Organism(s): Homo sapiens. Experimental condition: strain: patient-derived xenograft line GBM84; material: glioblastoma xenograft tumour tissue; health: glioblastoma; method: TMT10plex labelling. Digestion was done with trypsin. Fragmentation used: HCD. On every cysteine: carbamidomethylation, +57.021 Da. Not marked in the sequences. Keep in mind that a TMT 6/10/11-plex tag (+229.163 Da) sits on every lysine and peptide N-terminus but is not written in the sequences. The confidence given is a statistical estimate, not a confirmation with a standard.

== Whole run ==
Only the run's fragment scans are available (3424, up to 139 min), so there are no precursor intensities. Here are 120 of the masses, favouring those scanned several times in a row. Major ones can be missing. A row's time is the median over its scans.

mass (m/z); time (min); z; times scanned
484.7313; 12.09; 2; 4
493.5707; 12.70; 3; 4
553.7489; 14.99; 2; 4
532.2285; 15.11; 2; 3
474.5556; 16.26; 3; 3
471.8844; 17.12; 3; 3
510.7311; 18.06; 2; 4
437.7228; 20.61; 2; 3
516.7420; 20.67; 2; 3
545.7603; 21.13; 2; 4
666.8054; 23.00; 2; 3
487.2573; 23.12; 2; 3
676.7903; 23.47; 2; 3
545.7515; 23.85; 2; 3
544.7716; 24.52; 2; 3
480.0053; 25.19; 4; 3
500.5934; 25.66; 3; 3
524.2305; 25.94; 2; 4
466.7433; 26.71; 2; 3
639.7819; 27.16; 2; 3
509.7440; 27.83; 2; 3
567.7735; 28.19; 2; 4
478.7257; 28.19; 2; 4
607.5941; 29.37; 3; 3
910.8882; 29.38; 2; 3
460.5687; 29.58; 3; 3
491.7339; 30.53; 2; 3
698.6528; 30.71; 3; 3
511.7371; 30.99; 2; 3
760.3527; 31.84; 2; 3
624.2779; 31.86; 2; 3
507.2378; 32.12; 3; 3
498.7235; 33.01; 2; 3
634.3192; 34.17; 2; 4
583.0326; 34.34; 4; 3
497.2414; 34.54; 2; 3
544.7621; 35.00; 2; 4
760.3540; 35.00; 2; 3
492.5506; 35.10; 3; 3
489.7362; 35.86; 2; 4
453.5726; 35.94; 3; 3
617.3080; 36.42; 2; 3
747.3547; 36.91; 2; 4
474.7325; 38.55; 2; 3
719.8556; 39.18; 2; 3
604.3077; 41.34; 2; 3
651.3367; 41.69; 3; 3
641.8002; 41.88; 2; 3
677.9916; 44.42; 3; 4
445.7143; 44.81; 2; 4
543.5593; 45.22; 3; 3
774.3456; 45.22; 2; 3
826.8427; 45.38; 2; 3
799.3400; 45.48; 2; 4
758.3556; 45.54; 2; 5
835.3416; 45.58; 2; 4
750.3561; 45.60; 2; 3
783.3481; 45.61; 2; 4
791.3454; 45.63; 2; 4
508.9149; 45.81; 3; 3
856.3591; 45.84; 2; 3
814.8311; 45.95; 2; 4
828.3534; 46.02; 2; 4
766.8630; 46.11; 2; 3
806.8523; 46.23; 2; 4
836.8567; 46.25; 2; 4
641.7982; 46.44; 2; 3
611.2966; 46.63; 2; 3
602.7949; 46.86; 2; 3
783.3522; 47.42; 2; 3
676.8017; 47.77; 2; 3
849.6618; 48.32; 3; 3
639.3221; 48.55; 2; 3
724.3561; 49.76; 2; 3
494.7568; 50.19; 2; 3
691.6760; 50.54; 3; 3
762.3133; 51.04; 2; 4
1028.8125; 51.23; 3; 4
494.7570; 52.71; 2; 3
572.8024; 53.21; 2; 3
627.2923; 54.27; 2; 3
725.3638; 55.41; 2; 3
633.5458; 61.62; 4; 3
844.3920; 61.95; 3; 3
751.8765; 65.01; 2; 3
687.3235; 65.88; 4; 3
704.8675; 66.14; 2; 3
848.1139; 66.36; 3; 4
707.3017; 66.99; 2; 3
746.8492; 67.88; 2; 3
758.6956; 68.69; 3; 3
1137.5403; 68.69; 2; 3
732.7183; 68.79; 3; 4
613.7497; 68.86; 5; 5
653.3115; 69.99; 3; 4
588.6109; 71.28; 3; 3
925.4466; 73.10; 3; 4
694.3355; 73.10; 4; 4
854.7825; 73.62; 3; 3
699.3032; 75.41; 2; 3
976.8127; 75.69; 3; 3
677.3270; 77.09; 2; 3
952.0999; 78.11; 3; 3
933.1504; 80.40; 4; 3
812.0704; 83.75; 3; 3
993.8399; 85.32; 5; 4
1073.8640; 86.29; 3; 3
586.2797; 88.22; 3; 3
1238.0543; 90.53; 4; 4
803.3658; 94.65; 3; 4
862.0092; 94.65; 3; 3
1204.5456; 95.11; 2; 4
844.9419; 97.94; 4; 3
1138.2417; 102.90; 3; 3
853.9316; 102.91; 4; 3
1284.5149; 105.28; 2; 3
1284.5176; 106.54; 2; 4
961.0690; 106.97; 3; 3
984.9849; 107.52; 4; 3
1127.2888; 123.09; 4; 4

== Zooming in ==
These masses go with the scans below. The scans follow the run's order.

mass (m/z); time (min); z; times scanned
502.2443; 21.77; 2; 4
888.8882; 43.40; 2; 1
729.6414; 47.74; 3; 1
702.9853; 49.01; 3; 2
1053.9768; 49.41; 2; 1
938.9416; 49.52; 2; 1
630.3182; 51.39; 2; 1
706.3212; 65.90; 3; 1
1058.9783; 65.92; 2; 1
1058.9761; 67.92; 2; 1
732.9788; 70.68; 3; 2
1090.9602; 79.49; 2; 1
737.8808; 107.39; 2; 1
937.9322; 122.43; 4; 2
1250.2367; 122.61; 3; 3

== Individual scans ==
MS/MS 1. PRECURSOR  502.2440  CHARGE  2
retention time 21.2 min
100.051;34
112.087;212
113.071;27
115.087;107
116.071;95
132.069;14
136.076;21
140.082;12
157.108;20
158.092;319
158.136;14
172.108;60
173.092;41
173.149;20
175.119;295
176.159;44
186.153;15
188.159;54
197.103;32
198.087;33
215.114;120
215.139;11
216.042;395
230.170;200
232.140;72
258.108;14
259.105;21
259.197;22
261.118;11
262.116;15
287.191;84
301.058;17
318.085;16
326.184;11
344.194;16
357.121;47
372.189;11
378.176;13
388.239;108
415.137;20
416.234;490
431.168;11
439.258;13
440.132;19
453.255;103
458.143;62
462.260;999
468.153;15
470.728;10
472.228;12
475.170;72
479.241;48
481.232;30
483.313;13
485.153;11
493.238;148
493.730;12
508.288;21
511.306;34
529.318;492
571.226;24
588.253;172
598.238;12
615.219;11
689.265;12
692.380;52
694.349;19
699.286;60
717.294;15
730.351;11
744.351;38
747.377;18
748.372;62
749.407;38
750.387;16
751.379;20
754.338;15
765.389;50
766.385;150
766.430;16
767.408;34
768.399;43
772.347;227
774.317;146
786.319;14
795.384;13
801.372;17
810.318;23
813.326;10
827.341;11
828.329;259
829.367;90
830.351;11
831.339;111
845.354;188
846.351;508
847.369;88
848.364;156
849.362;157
Peak labels: -
Call: none found

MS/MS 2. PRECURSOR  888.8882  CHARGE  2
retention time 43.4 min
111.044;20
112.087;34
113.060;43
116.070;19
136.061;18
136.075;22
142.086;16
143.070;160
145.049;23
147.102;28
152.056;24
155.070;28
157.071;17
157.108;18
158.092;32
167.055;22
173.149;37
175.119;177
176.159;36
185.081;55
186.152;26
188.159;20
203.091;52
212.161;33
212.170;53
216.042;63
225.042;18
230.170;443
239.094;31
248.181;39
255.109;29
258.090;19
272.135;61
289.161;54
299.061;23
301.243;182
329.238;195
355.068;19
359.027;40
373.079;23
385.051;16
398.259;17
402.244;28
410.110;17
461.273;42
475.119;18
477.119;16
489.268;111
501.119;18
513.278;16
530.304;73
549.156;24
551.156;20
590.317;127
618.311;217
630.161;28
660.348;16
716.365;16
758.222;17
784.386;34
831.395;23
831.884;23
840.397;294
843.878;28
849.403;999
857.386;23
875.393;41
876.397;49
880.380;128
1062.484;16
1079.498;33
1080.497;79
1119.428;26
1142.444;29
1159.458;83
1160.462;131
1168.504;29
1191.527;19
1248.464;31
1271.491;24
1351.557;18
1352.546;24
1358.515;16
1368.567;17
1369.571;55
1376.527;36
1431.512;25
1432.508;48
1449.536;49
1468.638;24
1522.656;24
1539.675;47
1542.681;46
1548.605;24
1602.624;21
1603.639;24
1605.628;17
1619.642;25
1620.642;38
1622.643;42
Peak labels: 230.17 whole tag | 618.31 b3 | 329.24 b1 | 301.24 a1 | 175.12 y1 | 590.32 a3 | 489.27 b2 | 1159.46 y8 | 530.30 y4 | 216.04 imm. Y(ph) | 272.14 y2-NH3 | 289.16 y2 | 461.27 a2 | 875.39 b5 | 112.09 imm. R-NH3 | 158.09 y1-NH3 | 630.16 int. EPCY[Phospho] | 402.24 y3 | 1431.51 y10-NH3 | 857.39 b5-H2O | 136.08 imm. Y | 157.11 y1-H2O | 501.12 int. PCY[Phospho] | 758.22 int. PCY[Phospho]EQ | 513.28 y4-NH3
Call: VCEPCY[Phospho]EQLNR, high, 99%

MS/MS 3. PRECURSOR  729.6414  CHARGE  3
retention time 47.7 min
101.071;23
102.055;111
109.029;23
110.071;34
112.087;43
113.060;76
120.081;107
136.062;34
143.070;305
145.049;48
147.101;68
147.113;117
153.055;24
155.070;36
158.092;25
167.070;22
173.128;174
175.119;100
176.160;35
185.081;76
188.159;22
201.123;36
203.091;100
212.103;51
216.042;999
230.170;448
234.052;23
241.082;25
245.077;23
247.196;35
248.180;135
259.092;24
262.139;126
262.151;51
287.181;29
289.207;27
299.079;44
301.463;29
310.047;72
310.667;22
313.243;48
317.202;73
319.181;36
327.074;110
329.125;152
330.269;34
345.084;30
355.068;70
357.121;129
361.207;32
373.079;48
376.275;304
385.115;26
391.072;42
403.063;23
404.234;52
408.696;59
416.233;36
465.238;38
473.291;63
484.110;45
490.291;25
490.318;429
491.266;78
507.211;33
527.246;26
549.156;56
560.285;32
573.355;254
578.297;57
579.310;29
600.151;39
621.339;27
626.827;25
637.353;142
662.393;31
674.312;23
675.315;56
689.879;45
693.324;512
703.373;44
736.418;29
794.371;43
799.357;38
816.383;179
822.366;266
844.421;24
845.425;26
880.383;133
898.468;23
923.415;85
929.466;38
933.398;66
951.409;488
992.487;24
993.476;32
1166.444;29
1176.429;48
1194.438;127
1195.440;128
Peak labels: 216.04 imm. Y(ph) | 693.32 b5 | 951.41 b7 | 230.17 whole tag | 490.32 y2 | 376.28 y1 | 822.37 b6 | 573.36 y3-CH4SO | 816.38 y4-CH4SO | 637.35 y3 | 880.38 y4 | 1195.44 b8 isotope | 1194.44 b8 | 102.06 imm. E | 923.42 a7 | 491.27 b3 | 317.20 b1 | 933.40 b7-H2O | 473.29 y2-NH3 | 578.30 b4 | 675.32 b5-H2O | 404.23 b2 | 1176.43 b8-H2O | 794.37 a6 | 600.15 int. Y[Phospho]IY[Phospho] | 929.47 y5-CH4SO | 319.18 y3++ | 560.29 b4-H2O | 1166.44 a8 | 287.18 y3-CH4SO++ | 289.21 a1 | 310.67 y3-NH3++
Call: SSSSDEEY[Phospho]IY[Phospho]M[Oxidation]NK, high, 99%

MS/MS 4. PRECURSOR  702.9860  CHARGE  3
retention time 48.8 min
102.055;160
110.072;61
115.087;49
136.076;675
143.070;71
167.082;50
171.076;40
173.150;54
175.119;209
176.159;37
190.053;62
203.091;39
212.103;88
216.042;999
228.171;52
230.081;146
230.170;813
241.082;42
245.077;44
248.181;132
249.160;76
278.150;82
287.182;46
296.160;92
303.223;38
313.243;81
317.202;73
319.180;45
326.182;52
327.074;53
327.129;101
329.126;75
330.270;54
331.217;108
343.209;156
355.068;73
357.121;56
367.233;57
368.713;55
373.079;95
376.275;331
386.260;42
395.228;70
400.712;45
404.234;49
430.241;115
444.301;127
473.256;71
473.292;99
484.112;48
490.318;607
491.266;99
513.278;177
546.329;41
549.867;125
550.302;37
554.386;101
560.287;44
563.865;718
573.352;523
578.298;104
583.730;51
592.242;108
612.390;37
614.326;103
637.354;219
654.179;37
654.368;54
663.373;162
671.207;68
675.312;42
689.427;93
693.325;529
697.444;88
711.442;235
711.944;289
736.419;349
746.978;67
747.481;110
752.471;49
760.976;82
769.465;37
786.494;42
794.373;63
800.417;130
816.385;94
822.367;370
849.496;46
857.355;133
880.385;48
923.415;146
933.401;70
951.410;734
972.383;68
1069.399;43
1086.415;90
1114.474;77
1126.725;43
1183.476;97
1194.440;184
Relative to scan 3, this peptide measures about 79.97 Da lighter. Recurring here: that scan's b5, b6, b7, b8, y1, y2, y3 and y3++. Moved by the same mass: that scan's y4 to 800.42.
Peak labels: 216.04 imm. Y(ph) | 230.17 whole tag | 951.41 b7 | 136.08 imm. Y | 490.32 y2 | 693.33 b5 | 573.35 y3-CH4SO | 822.37 b6 | 736.42 y4-CH4SO | 376.28 y1 | 637.35 y3 | 1194.44 b8 | 102.06 imm. E | 923.42 a7 | 800.42 y4 | 578.30 b4 | 491.27 b3 | 473.29 y2-NH3 | 317.20 b1 | 473.26 b3-H2O | 933.40 b7-H2O | 794.37 a6 | 368.71 y4-CH4SO++ | 404.23 b2 | 287.18 y3-CH4SO++ | 400.71 y4++ | 319.18 y3++ | 560.29 b4-H2O | 675.31 b5-H2O | 550.30 a4
Call: SSSSDEEY[Phospho]IYM[Oxidation]NK, fairly high, 95%

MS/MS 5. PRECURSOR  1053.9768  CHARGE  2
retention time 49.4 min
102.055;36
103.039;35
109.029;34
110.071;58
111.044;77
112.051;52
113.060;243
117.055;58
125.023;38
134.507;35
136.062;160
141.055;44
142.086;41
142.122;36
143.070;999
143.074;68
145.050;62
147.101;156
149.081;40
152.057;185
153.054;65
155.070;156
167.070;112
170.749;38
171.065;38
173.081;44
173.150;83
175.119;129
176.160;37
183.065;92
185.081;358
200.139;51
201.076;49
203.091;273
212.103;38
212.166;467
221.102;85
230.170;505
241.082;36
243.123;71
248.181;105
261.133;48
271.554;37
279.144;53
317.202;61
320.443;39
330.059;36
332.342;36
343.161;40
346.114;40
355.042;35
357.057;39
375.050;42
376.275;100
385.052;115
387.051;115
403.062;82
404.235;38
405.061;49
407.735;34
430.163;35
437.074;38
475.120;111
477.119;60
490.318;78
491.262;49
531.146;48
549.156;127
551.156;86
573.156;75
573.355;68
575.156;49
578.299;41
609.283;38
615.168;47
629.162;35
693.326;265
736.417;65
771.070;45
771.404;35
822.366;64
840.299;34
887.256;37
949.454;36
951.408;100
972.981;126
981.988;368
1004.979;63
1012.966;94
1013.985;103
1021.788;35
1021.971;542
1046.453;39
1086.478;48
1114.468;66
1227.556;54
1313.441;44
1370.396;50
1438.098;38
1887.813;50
The same neutral mass as scan 4, at another charge. A modification may sit on another residue here, which would move the fragments between the two sites. Shared peaks include scan 4's b2, b3, b4, b5, b6, b7, y1 and y2.
Peak labels: 1021.97 precursor-CH4SO++ | 230.17 whole tag | 693.33 b5 | 951.41 b7 | 376.28 y1 | 490.32 y2 | 573.36 y3-CH4SO | 1114.47 b8 | 822.37 b6 | 1004.98 precursor-H3PO4++ | 317.20 b1 | 1227.56 b9 | 491.26 b3 | 1086.48 a8 | 578.30 b4 | 404.24 b2 | 102.06 imm. E
Call: SSSSDEEYIY[Phospho]M[Oxidation]NK, fairly high, 90%

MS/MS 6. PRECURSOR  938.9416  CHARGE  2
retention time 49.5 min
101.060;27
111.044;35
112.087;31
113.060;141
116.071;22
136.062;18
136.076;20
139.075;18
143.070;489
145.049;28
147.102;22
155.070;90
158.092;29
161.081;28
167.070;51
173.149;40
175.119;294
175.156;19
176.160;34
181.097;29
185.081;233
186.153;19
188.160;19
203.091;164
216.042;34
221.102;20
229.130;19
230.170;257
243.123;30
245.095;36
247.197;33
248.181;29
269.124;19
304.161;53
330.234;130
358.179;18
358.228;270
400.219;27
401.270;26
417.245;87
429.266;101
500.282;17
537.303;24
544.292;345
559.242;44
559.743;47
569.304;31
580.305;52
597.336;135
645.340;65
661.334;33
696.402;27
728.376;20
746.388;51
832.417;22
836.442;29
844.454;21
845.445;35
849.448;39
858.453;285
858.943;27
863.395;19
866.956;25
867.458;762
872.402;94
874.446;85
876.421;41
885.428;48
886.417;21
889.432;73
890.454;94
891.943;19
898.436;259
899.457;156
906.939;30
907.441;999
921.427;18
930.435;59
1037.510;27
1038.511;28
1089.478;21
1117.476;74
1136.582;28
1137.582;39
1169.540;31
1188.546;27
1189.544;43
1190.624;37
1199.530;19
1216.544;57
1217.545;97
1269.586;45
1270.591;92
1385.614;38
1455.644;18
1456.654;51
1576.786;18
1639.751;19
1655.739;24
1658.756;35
Peak labels: 544.29 b3 | 175.12 y1 | 358.23 b1 | 230.17 whole tag | 597.34 y5-CH4SO | 330.23 a1 | 429.27 b2 | 417.25 y3 | 874.45 b6 | 1117.48 b7 | 645.34 b4 | 1216.54 b8 | 304.16 y2 | 746.39 b5 | 1269.59 y10-CH4SO | 216.04 imm. Y(ph) | 661.33 y5 | 112.09 imm. R-NH3 | 906.94 precursor-CH4SO++ | 158.09 y1-NH3 | 1188.55 a8 | 400.22 y3-NH3 | 696.40 y6-CH4SO | 401.27 a2 | 1089.48 a7 | 728.38 b5-H2O | 136.08 imm. Y | 358.18 int. PM[Oxidation]L | 1455.64 y12-CH4SO | 500.28 y4-CH4SO
Call: QADTTQY[Phospho]VPM[Oxidation]LER, high, 99%

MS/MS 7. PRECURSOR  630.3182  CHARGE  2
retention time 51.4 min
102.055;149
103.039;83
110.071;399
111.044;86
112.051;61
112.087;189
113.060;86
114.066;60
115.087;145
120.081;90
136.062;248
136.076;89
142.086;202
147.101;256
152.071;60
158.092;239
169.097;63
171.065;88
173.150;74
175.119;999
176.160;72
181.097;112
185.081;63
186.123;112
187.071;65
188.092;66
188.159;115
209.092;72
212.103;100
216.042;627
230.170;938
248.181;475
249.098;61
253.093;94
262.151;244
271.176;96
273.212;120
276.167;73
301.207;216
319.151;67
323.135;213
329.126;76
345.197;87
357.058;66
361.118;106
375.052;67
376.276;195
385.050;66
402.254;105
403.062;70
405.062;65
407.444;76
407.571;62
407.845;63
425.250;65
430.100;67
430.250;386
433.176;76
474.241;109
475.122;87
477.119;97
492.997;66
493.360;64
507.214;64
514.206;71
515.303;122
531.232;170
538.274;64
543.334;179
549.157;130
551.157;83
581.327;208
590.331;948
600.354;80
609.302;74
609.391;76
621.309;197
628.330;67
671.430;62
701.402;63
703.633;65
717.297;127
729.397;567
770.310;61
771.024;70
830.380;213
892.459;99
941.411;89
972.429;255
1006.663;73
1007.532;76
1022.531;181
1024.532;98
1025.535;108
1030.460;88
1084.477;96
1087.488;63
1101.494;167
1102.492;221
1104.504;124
Peak labels: 175.12 y1 | 230.17 whole tag | 216.04 imm. Y(ph) | 729.40 b5 | 430.25 b2 | 972.43 b6 | 158.09 y1-NH3 | 301.21 b1 | 830.38 y6 | 581.33 precursor-H3PO4++ | 621.31 precursor-H2O++ | 112.09 imm. R-NH3 | 543.33 b3 | 531.23 y3 | 102.06 imm. E | 717.30 y5 | 273.21 a1 | 402.25 a2 | 271.18 y2-NH3 | 136.08 imm. Y | 941.41 y7-H2O | 600.35 b4 | 514.21 y3-NH3 | 430.10 int. GEY[Phospho] | 701.40 a5
Call: AELGEY[Phospho]IR, high, 99%

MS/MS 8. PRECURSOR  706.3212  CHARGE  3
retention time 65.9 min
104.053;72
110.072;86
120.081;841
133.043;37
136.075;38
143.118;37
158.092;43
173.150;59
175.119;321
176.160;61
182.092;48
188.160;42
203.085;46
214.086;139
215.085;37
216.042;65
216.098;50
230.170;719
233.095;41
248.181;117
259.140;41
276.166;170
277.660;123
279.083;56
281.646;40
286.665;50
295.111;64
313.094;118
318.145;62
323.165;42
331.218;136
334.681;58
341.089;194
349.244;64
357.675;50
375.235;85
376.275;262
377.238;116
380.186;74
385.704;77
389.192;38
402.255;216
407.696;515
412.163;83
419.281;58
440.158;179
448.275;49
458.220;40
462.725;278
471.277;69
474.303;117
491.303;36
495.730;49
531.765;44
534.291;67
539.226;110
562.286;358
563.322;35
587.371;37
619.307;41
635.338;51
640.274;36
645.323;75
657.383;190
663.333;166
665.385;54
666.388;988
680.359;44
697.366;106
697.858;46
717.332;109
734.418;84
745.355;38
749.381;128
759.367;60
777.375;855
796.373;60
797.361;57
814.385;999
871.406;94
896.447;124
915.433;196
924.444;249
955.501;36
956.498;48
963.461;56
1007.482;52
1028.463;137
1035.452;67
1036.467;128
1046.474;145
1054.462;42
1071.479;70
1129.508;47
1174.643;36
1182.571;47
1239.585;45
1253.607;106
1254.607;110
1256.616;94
Peak labels: 814.39 y6 | 777.38 b5 | 120.08 imm. F | 230.17 whole tag | 407.70 y6++ | 562.29 b3 | 175.12 y1 | 924.44 b6 | 402.26 b2 | 915.43 y7 | 341.09 int. PY[Phospho] | 440.16 int. PY[Phospho]V | 276.17 y2 | 663.33 b4 | 1046.47 y8 | 1028.46 y8-H2O | 331.22 b1 | 749.38 a5 | 896.45 a6 | 313.09 int. PY[Phospho]-CO | 474.30 y4 | 539.23 int. PY[Phospho]VV | 717.33 y5 | 375.24 y3 | 645.32 b4-H2O | 104.05 imm. M | 1071.48 b7 | 534.29 a3 | 216.04 imm. Y(ph) | 295.11 int. FM[Oxidation] | 796.37 y6-H2O | 759.37 b5-H2O | 797.36 y6-NH3 | 279.08 int. M[Oxidation]M | 1007.48 b7-CH4SO | 635.34 a4 | 216.10 int. TN | 1129.51 y9-CH4SO | 158.09 y1-NH3 | 233.10 int. MT | 259.14 y2-NH3 | 458.22 y7++ | 136.08 imm. Y | 215.09 int. MT-H2O | 133.04 imm. C(cam) | 640.27 int. PY[Phospho]VVT
Call: TACTNFM[Oxidation]MTPY[Phospho]VVTR, high, 99%

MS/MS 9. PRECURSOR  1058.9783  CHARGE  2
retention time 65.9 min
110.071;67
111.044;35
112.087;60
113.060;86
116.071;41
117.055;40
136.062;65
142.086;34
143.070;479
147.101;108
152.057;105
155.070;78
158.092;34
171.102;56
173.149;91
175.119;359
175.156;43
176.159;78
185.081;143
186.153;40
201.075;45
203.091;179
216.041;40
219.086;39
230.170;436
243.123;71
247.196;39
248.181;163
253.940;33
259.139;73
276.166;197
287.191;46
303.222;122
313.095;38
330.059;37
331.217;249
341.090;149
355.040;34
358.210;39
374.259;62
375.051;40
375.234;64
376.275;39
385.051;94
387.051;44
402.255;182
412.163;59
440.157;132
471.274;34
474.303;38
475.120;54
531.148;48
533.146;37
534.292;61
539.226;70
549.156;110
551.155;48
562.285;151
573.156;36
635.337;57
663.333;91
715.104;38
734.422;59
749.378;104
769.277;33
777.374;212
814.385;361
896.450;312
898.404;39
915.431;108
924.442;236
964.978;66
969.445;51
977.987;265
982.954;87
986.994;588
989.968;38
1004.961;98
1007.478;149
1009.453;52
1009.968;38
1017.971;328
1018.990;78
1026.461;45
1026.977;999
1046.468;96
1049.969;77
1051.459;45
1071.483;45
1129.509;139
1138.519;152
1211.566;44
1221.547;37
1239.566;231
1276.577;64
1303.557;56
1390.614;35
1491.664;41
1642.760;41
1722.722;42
Same neutral mass as scan 8, at another charge and at about the same time. Recurring here: scan 8's b7, y1, y2, y3, y4, y6, y7 and y8.
Peak labels: 1026.98 precursor-CH4SO++ | 230.17 whole tag | 814.39 y6 | 175.12 y1 | 896.45 a6 | 331.22 b1 | 924.44 b6 | 1239.57 b9-CH4SO | 777.37 b5 | 276.17 y2 | 402.26 b2 | 1138.52 b8-CH4SO | 562.29 b3 | 1007.48 b7-CH4SO | 1129.51 y9-CH4SO | 440.16 int. PY[Phospho]V | 303.22 a1 | 915.43 y7 | 749.38 a5 | 1046.47 y8 | 663.33 b4 | 1049.97 precursor-H2O++ | 259.14 y2-NH3 | 539.23 int. PY[Phospho]VV | 375.23 y3 | 1276.58 y10-CH4SO | 374.26 a2 | 534.29 a3 | 112.09 imm. R-NH3 | 635.34 a4 | 1303.56 b9 | 1071.48 b7 | 1491.66 y12-CH4SO | 216.04 imm. Y(ph) | 358.21 y3-NH3 | 898.40 y7-NH3 | 474.30 y4 | 1390.61 y11-CH4SO | 158.09 y1-NH3
Call: TACTNFM[Oxidation]MTPY[Phospho]VVTR, high, 99%

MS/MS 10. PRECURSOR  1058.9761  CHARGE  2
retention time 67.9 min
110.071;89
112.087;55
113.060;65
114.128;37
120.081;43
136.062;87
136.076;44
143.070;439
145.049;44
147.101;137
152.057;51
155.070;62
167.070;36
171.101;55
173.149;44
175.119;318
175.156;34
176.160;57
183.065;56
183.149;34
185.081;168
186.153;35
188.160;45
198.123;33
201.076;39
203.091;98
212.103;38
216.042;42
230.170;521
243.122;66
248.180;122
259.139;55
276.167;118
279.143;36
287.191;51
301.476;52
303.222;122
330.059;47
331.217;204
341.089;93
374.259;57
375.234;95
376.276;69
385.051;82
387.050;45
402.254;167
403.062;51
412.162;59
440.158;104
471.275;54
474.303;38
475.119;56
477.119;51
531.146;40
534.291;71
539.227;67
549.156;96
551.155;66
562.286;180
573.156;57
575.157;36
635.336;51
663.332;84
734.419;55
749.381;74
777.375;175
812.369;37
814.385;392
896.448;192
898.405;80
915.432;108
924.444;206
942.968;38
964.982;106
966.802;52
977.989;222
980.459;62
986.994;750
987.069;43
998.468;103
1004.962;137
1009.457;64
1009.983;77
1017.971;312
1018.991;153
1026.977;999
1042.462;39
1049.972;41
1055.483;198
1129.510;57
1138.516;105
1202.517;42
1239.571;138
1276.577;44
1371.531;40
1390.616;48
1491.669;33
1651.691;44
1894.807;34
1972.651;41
Same neutral mass as scan 8, in a different charge state, but 2 min later. A modification may sit on another residue here, which would move the fragments between the two sites. The peaks in common include scan 8's b5, b6, y1, y2, y3, y4, y6 and y7.
Peak labels: 1026.98 precursor-CH4SO++ | 230.17 whole tag | 814.39 y6 | 175.12 y1 | 924.44 b6 | 331.22 b1 | 1055.48 b7 | 896.45 a6 | 562.29 b3 | 777.38 b5 | 402.25 b2 | 1239.57 b9-CH4SO | 303.22 a1 | 276.17 y2 | 915.43 y7 | 1138.52 b8-CH4SO | 440.16 int. PY[Phospho]V | 998.47 y8-CH4SO | 375.23 y3 | 663.33 b4 | 898.41 y7-NH3 | 1009.98 precursor-H3PO4++ | 749.38 a5 | 534.29 a3 | 539.23 int. PY[Phospho]VV | 374.26 a2 | 1129.51 y9-CH4SO | 259.14 y2-NH3 | 112.09 imm. R-NH3 | 635.34 a4 | 1390.62 y11-CH4SO | 1651.69 y13-CH4SO | 1276.58 y10-CH4SO | 136.08 imm. Y | 120.08 imm. F | 1202.52 b8 | 216.04 imm. Y(ph) | 1049.97 precursor-H2O++ | 474.30 y4 | 1491.67 y12-CH4SO
Call: TACTNFMM[Oxidation]TPY[Phospho]VVTR, fairly high, 95%

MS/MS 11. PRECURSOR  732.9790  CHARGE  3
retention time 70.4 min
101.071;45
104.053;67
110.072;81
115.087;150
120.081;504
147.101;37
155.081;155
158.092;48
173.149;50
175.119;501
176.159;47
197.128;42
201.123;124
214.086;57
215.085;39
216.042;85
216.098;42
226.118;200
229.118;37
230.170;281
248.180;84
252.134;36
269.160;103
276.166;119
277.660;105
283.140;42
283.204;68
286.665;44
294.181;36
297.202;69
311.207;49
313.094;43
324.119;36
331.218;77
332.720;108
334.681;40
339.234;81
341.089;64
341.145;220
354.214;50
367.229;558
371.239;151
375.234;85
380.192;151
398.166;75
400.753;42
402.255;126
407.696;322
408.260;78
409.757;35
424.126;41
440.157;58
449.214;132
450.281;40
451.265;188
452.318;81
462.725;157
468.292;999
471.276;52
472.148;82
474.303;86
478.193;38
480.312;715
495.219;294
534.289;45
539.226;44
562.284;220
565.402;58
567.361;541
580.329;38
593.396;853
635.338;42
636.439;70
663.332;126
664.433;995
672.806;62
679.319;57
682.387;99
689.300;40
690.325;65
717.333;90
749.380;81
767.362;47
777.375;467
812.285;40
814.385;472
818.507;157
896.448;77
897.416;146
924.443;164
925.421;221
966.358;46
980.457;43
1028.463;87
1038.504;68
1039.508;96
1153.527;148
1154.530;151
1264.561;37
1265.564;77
Relative to scan 9, the neutral mass is about 79.97 Da heavier. The peaks in common include scan 9's b4, b5, b6, y1, y2, y3, y4 and y6.
Peak labels: 120.08 imm. F | 175.12 y1 | 814.39 y6 | 777.38 b5 | 407.70 y6++ | 230.17 whole tag | 562.28 b3 | 924.44 b6 | 897.42 y7-H3PO4 | 449.21 y7-H3PO4++ | 663.33 b4 | 402.26 b2 | 276.17 y2 | 717.33 y5 | 1028.46 y8-H3PO4 | 474.30 y4 | 216.04 imm. Y(ph) | 375.23 y3 | 749.38 a5 | 896.45 a6 | 331.22 b1 | 104.05 imm. M | 440.16 int. PY[Phospho]V | 158.09 y1-NH3 | 534.29 a3 | 539.23 int. PY[Phospho]VV | 635.34 a4
Call: TACTNFM[Oxidation]MT[Phospho]PY[Phospho]VVTR, fairly high, 95%; else TACTNFMM[Oxidation]T[Phospho]PY[Phospho]VVTR, very low, 5%

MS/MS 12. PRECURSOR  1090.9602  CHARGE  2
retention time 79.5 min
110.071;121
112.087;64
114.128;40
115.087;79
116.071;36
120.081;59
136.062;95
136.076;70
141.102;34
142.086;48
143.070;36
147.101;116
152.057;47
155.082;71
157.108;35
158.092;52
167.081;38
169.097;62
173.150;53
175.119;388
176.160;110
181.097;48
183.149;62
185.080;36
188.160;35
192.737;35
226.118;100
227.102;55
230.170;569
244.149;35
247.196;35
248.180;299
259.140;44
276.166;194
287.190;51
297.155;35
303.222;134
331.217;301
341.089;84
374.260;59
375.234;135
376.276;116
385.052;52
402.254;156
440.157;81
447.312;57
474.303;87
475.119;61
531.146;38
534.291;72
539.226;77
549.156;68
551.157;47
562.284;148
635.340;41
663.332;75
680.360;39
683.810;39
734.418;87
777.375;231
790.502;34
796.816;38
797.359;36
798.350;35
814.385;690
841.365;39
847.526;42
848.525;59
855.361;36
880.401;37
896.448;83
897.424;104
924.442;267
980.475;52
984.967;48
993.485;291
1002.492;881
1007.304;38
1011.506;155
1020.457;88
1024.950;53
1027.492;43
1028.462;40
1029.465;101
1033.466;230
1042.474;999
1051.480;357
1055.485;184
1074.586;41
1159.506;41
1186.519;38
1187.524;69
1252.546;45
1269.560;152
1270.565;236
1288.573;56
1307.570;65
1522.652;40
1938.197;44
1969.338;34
Against scan 11, the neutral mass is about 16.01 Da lighter. Recurring here: that scan's b4, b5, b6, y1, y2, y3, y4 and y6.
Peak labels: 814.39 y6 | 230.17 whole tag | 175.12 y1 | 331.22 b1 | 924.44 b6 | 1270.57 b9-H3PO4 isotope | 777.38 b5 | 276.17 y2 | 1055.49 b7 | 402.25 b2 | 1269.56 b9-H3PO4 | 562.28 b3 | 375.23 y3 | 303.22 a1 | 897.42 y7-H3PO4 | 474.30 y4 | 896.45 a6 | 440.16 int. PY[Phospho]V | 539.23 int. PY[Phospho]VV | 663.33 b4 | 534.29 a3 | 136.08 imm. Y | 112.09 imm. R-NH3 | 374.26 a2 | 120.08 imm. F | 158.09 y1-NH3 | 259.14 y2-NH3 | 1027.49 a7 | 1159.51 y9-H3PO4 | 635.34 a4 | 1028.46 y8-H3PO4 | 1186.52 b8 | 797.36 y6-NH3 | 157.11 y1-H2O
Call: TACTNFMMT[Phospho]PY[Phospho]VVTR, high, 99%

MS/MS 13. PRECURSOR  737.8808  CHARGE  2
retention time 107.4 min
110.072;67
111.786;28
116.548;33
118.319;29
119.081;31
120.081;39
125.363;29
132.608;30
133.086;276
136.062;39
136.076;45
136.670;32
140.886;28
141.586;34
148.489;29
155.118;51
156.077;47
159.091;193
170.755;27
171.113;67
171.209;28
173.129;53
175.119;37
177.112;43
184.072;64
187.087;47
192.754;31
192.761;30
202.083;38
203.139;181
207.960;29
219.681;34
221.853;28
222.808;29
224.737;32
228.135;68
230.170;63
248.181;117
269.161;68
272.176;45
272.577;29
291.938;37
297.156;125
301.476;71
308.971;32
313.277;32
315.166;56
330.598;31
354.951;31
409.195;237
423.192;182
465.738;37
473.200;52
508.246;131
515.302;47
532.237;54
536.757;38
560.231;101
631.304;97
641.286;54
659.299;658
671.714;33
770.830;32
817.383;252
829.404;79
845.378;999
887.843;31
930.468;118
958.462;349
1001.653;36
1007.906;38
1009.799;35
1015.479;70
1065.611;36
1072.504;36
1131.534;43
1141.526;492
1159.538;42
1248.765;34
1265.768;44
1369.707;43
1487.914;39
Peak labels: 845.38 b4 | 659.30 b3 | 1141.53 b8-H2O | 958.46 b5 | 817.38 a4 | 159.09 imm. W | 203.14 y2 | 930.47 a5 | 560.23 b2 | 631.30 a3 | 1015.48 b6 | 228.14 int. IGG | 171.11 int. IG | 184.07 int. GGS-H2O | 230.17 whole tag | 315.17 int. IGGS | 532.24 a2 | 641.29 b3-H2O | 473.20 b1 | 136.08 imm. Y | 1131.53 a8 | 1159.54 b8 | 202.08 int. GGS | 1072.50 b7
Call: Y[Phospho]SVWIGGSILA, high, 99%

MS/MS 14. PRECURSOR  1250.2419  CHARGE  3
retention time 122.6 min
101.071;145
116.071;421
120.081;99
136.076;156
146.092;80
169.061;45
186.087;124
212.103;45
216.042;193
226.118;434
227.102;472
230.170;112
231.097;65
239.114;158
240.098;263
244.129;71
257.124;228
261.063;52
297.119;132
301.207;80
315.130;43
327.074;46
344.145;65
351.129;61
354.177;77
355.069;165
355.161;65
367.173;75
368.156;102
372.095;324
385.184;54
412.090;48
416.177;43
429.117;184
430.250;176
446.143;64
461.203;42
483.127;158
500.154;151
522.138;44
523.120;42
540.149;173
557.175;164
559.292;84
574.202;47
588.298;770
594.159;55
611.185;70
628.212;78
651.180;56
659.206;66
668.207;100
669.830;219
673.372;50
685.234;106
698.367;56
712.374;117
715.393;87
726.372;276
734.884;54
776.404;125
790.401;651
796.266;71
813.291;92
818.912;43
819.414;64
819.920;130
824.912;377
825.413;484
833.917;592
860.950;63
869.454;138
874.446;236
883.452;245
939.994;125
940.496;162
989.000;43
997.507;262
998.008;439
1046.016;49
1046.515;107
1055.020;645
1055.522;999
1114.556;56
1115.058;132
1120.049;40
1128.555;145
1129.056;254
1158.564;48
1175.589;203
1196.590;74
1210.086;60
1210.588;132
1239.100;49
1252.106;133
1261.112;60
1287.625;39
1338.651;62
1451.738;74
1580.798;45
Peak labels: 1055.52 b16++ isotope | 588.30 b8++ | 790.40 b11++ | 1055.02 b16++ | 833.92 b12++ | 825.41 b12-H2O++ isotope | 227.10 y2-NH3 | 998.01 b15++ isotope | 226.12 y2-H2O | 116.07 y1 | 824.91 b12-H2O++ | 372.10 int. QY[Phospho] | 726.37 b10++ | 997.51 b15++ | 1129.06 b17++ isotope | 883.45 b13++ | 874.45 b13-H2O++ | 257.12 int. QQ | 669.83 b9++ | 1175.59 b8 | 216.04 imm. Y(ph) | 429.12 int. GQY[Phospho] | 430.25 b2 | 557.18 int. GQY[Phospho]Q | 940.50 b14++ isotope | 136.08 imm. Y | 500.15 int. QY[Phospho]Q | 1128.56 b17++ | 101.07 imm. Q | 1252.11 b19-NH3++ | 1210.59 b18++ isotope | 297.12 int. EGQ-H2O | 939.99 b14++ | 186.09 int. GQ | 230.17 whole tag | 1046.52 b16-NH3++ | 120.08 imm. F | 715.39 b4 | 559.29 b3 | 301.21 b1 | 628.21 int. QY[Phospho]QQ | 354.18 y3-H2O | 1451.74 b10 | 244.13 y2 | 344.15 int. LDD | 231.10 int. TE | 355.16 y3-NH3 | 1338.65 b9 | 1210.09 b18++ | 698.37 b4-NH3 | 385.18 int. QQQ | 1046.02 b16-H2O++ | 1158.56 b8-NH3 | 989.00 b15-NH3++ | 315.13 int. EGQ | 416.18 int. TEGQ | 461.20 int. PTFD | 1120.05 b17-NH3++ | 1287.63 b20-NH3++
Call: AEERPTFDYLQSVLDDFYTATEGQY[Phospho]QQQP, fairly high, 85%; else AEERPTFDYLQSVLDDFY[Phospho]TATEGQYQQQP, very low, 10%

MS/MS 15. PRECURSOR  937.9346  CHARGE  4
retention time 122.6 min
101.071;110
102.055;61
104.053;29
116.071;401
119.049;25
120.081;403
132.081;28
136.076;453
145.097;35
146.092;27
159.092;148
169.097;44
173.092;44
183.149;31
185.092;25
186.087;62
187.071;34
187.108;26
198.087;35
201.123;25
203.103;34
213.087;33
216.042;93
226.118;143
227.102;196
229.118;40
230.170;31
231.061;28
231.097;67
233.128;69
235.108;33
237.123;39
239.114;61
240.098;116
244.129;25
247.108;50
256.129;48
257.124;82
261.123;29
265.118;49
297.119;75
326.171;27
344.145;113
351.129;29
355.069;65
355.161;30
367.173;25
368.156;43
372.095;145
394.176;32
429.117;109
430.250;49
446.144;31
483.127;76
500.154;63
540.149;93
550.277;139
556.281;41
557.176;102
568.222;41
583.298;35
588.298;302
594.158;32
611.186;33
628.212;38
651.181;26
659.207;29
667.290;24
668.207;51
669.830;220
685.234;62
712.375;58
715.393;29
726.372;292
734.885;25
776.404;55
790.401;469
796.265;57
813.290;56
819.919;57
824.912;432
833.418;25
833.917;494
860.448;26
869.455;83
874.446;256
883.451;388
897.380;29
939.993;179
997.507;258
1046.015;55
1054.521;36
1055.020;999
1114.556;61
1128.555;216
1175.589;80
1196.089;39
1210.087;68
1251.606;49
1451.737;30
The same neutral mass as scan 14, at another charge and at about the same time. The peaks in common include scan 14's b13++, b14++, b15++, b16++, b17++, b18++, y1 and y2.
Peak labels: 1055.02 b16++ | 833.92 b12++ | 790.40 b11++ | 136.08 imm. Y | 824.91 b12-H2O++ | 120.08 imm. F | 116.07 y1 | 883.45 b13++ | 588.30 b8++ | 726.37 b10++ | 997.51 b15++ | 874.45 b13-H2O++ | 669.83 b9++ | 1128.56 b17++ | 227.10 y2-NH3 | 939.99 b14++ | 372.10 int. QY[Phospho] | 226.12 y2-H2O | 344.15 int. LDD | 101.07 imm. Q | 429.12 int. GQY[Phospho] | 557.18 int. GQY[Phospho]Q | 216.04 imm. Y(ph) | 257.12 int. QQ | 1175.59 b8 | 1210.09 b18++ | 231.10 int. TE | 500.15 int. QY[Phospho]Q | 186.09 int. GQ | 102.06 imm. E | 1046.02 b16-H2O++ | 247.11 int. YT-H2O | 1251.61 b19-H2O++ | 265.12 int. YT | 430.25 b2 | 173.09 int. TA | 169.10 int. SV-H2O | 229.12 int. LD | 237.12 int. YT-CO | 628.21 int. QY[Phospho]QQ | 145.10 int. TA-CO | 203.10 int. TE-CO | 187.07 int. EG | 213.09 int. TE-H2O | 230.17 whole tag | 355.16 y3-NH3 | 1451.74 b10 | 715.39 b4 | 231.06 int. DD | 187.11 int. SV | 244.13 y2 | 201.12 int. LD-CO
Call: AEERPTFDYLQSVLDDFYTATEGQY[Phospho]QQQP, medium, 75%; else AEERPTFDYLQSVLDDFY[Phospho]TATEGQYQQQP, very low, 10%

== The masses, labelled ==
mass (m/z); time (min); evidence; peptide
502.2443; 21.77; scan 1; unknown
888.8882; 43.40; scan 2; VCEPCY[Phospho]EQLNR
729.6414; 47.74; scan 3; SSSSDEEY[Phospho]IY[Phospho]M[Oxidation]NK
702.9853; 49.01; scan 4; SSSSDEEY[Phospho]IYM[Oxidation]NK
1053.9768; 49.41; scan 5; SSSSDEEYIY[Phospho]M[Oxidation]NK
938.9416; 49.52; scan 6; QADTTQY[Phospho]VPM[Oxidation]LER
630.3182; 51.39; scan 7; AELGEY[Phospho]IR
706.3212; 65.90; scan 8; TACTNFM[Oxidation]MTPY[Phospho]VVTR
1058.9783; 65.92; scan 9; TACTNFM[Oxidation]MTPY[Phospho]VVTR
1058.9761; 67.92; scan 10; TACTNFMM[Oxidation]TPY[Phospho]VVTR
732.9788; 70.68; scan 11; TACTNFM[Oxidation]MT[Phospho]PY[Phospho]VVTR (site uncertain)
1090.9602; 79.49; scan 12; TACTNFMMT[Phospho]PY[Phospho]VVTR
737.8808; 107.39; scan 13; Y[Phospho]SVWIGGSILA
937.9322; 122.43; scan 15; AEERPTFDYLQSVLDDFYTATEGQY[Phospho]QQQP (site uncertain)
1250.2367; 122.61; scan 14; AEERPTFDYLQSVLDDFYTATEGQY[Phospho]QQQP (site uncertain)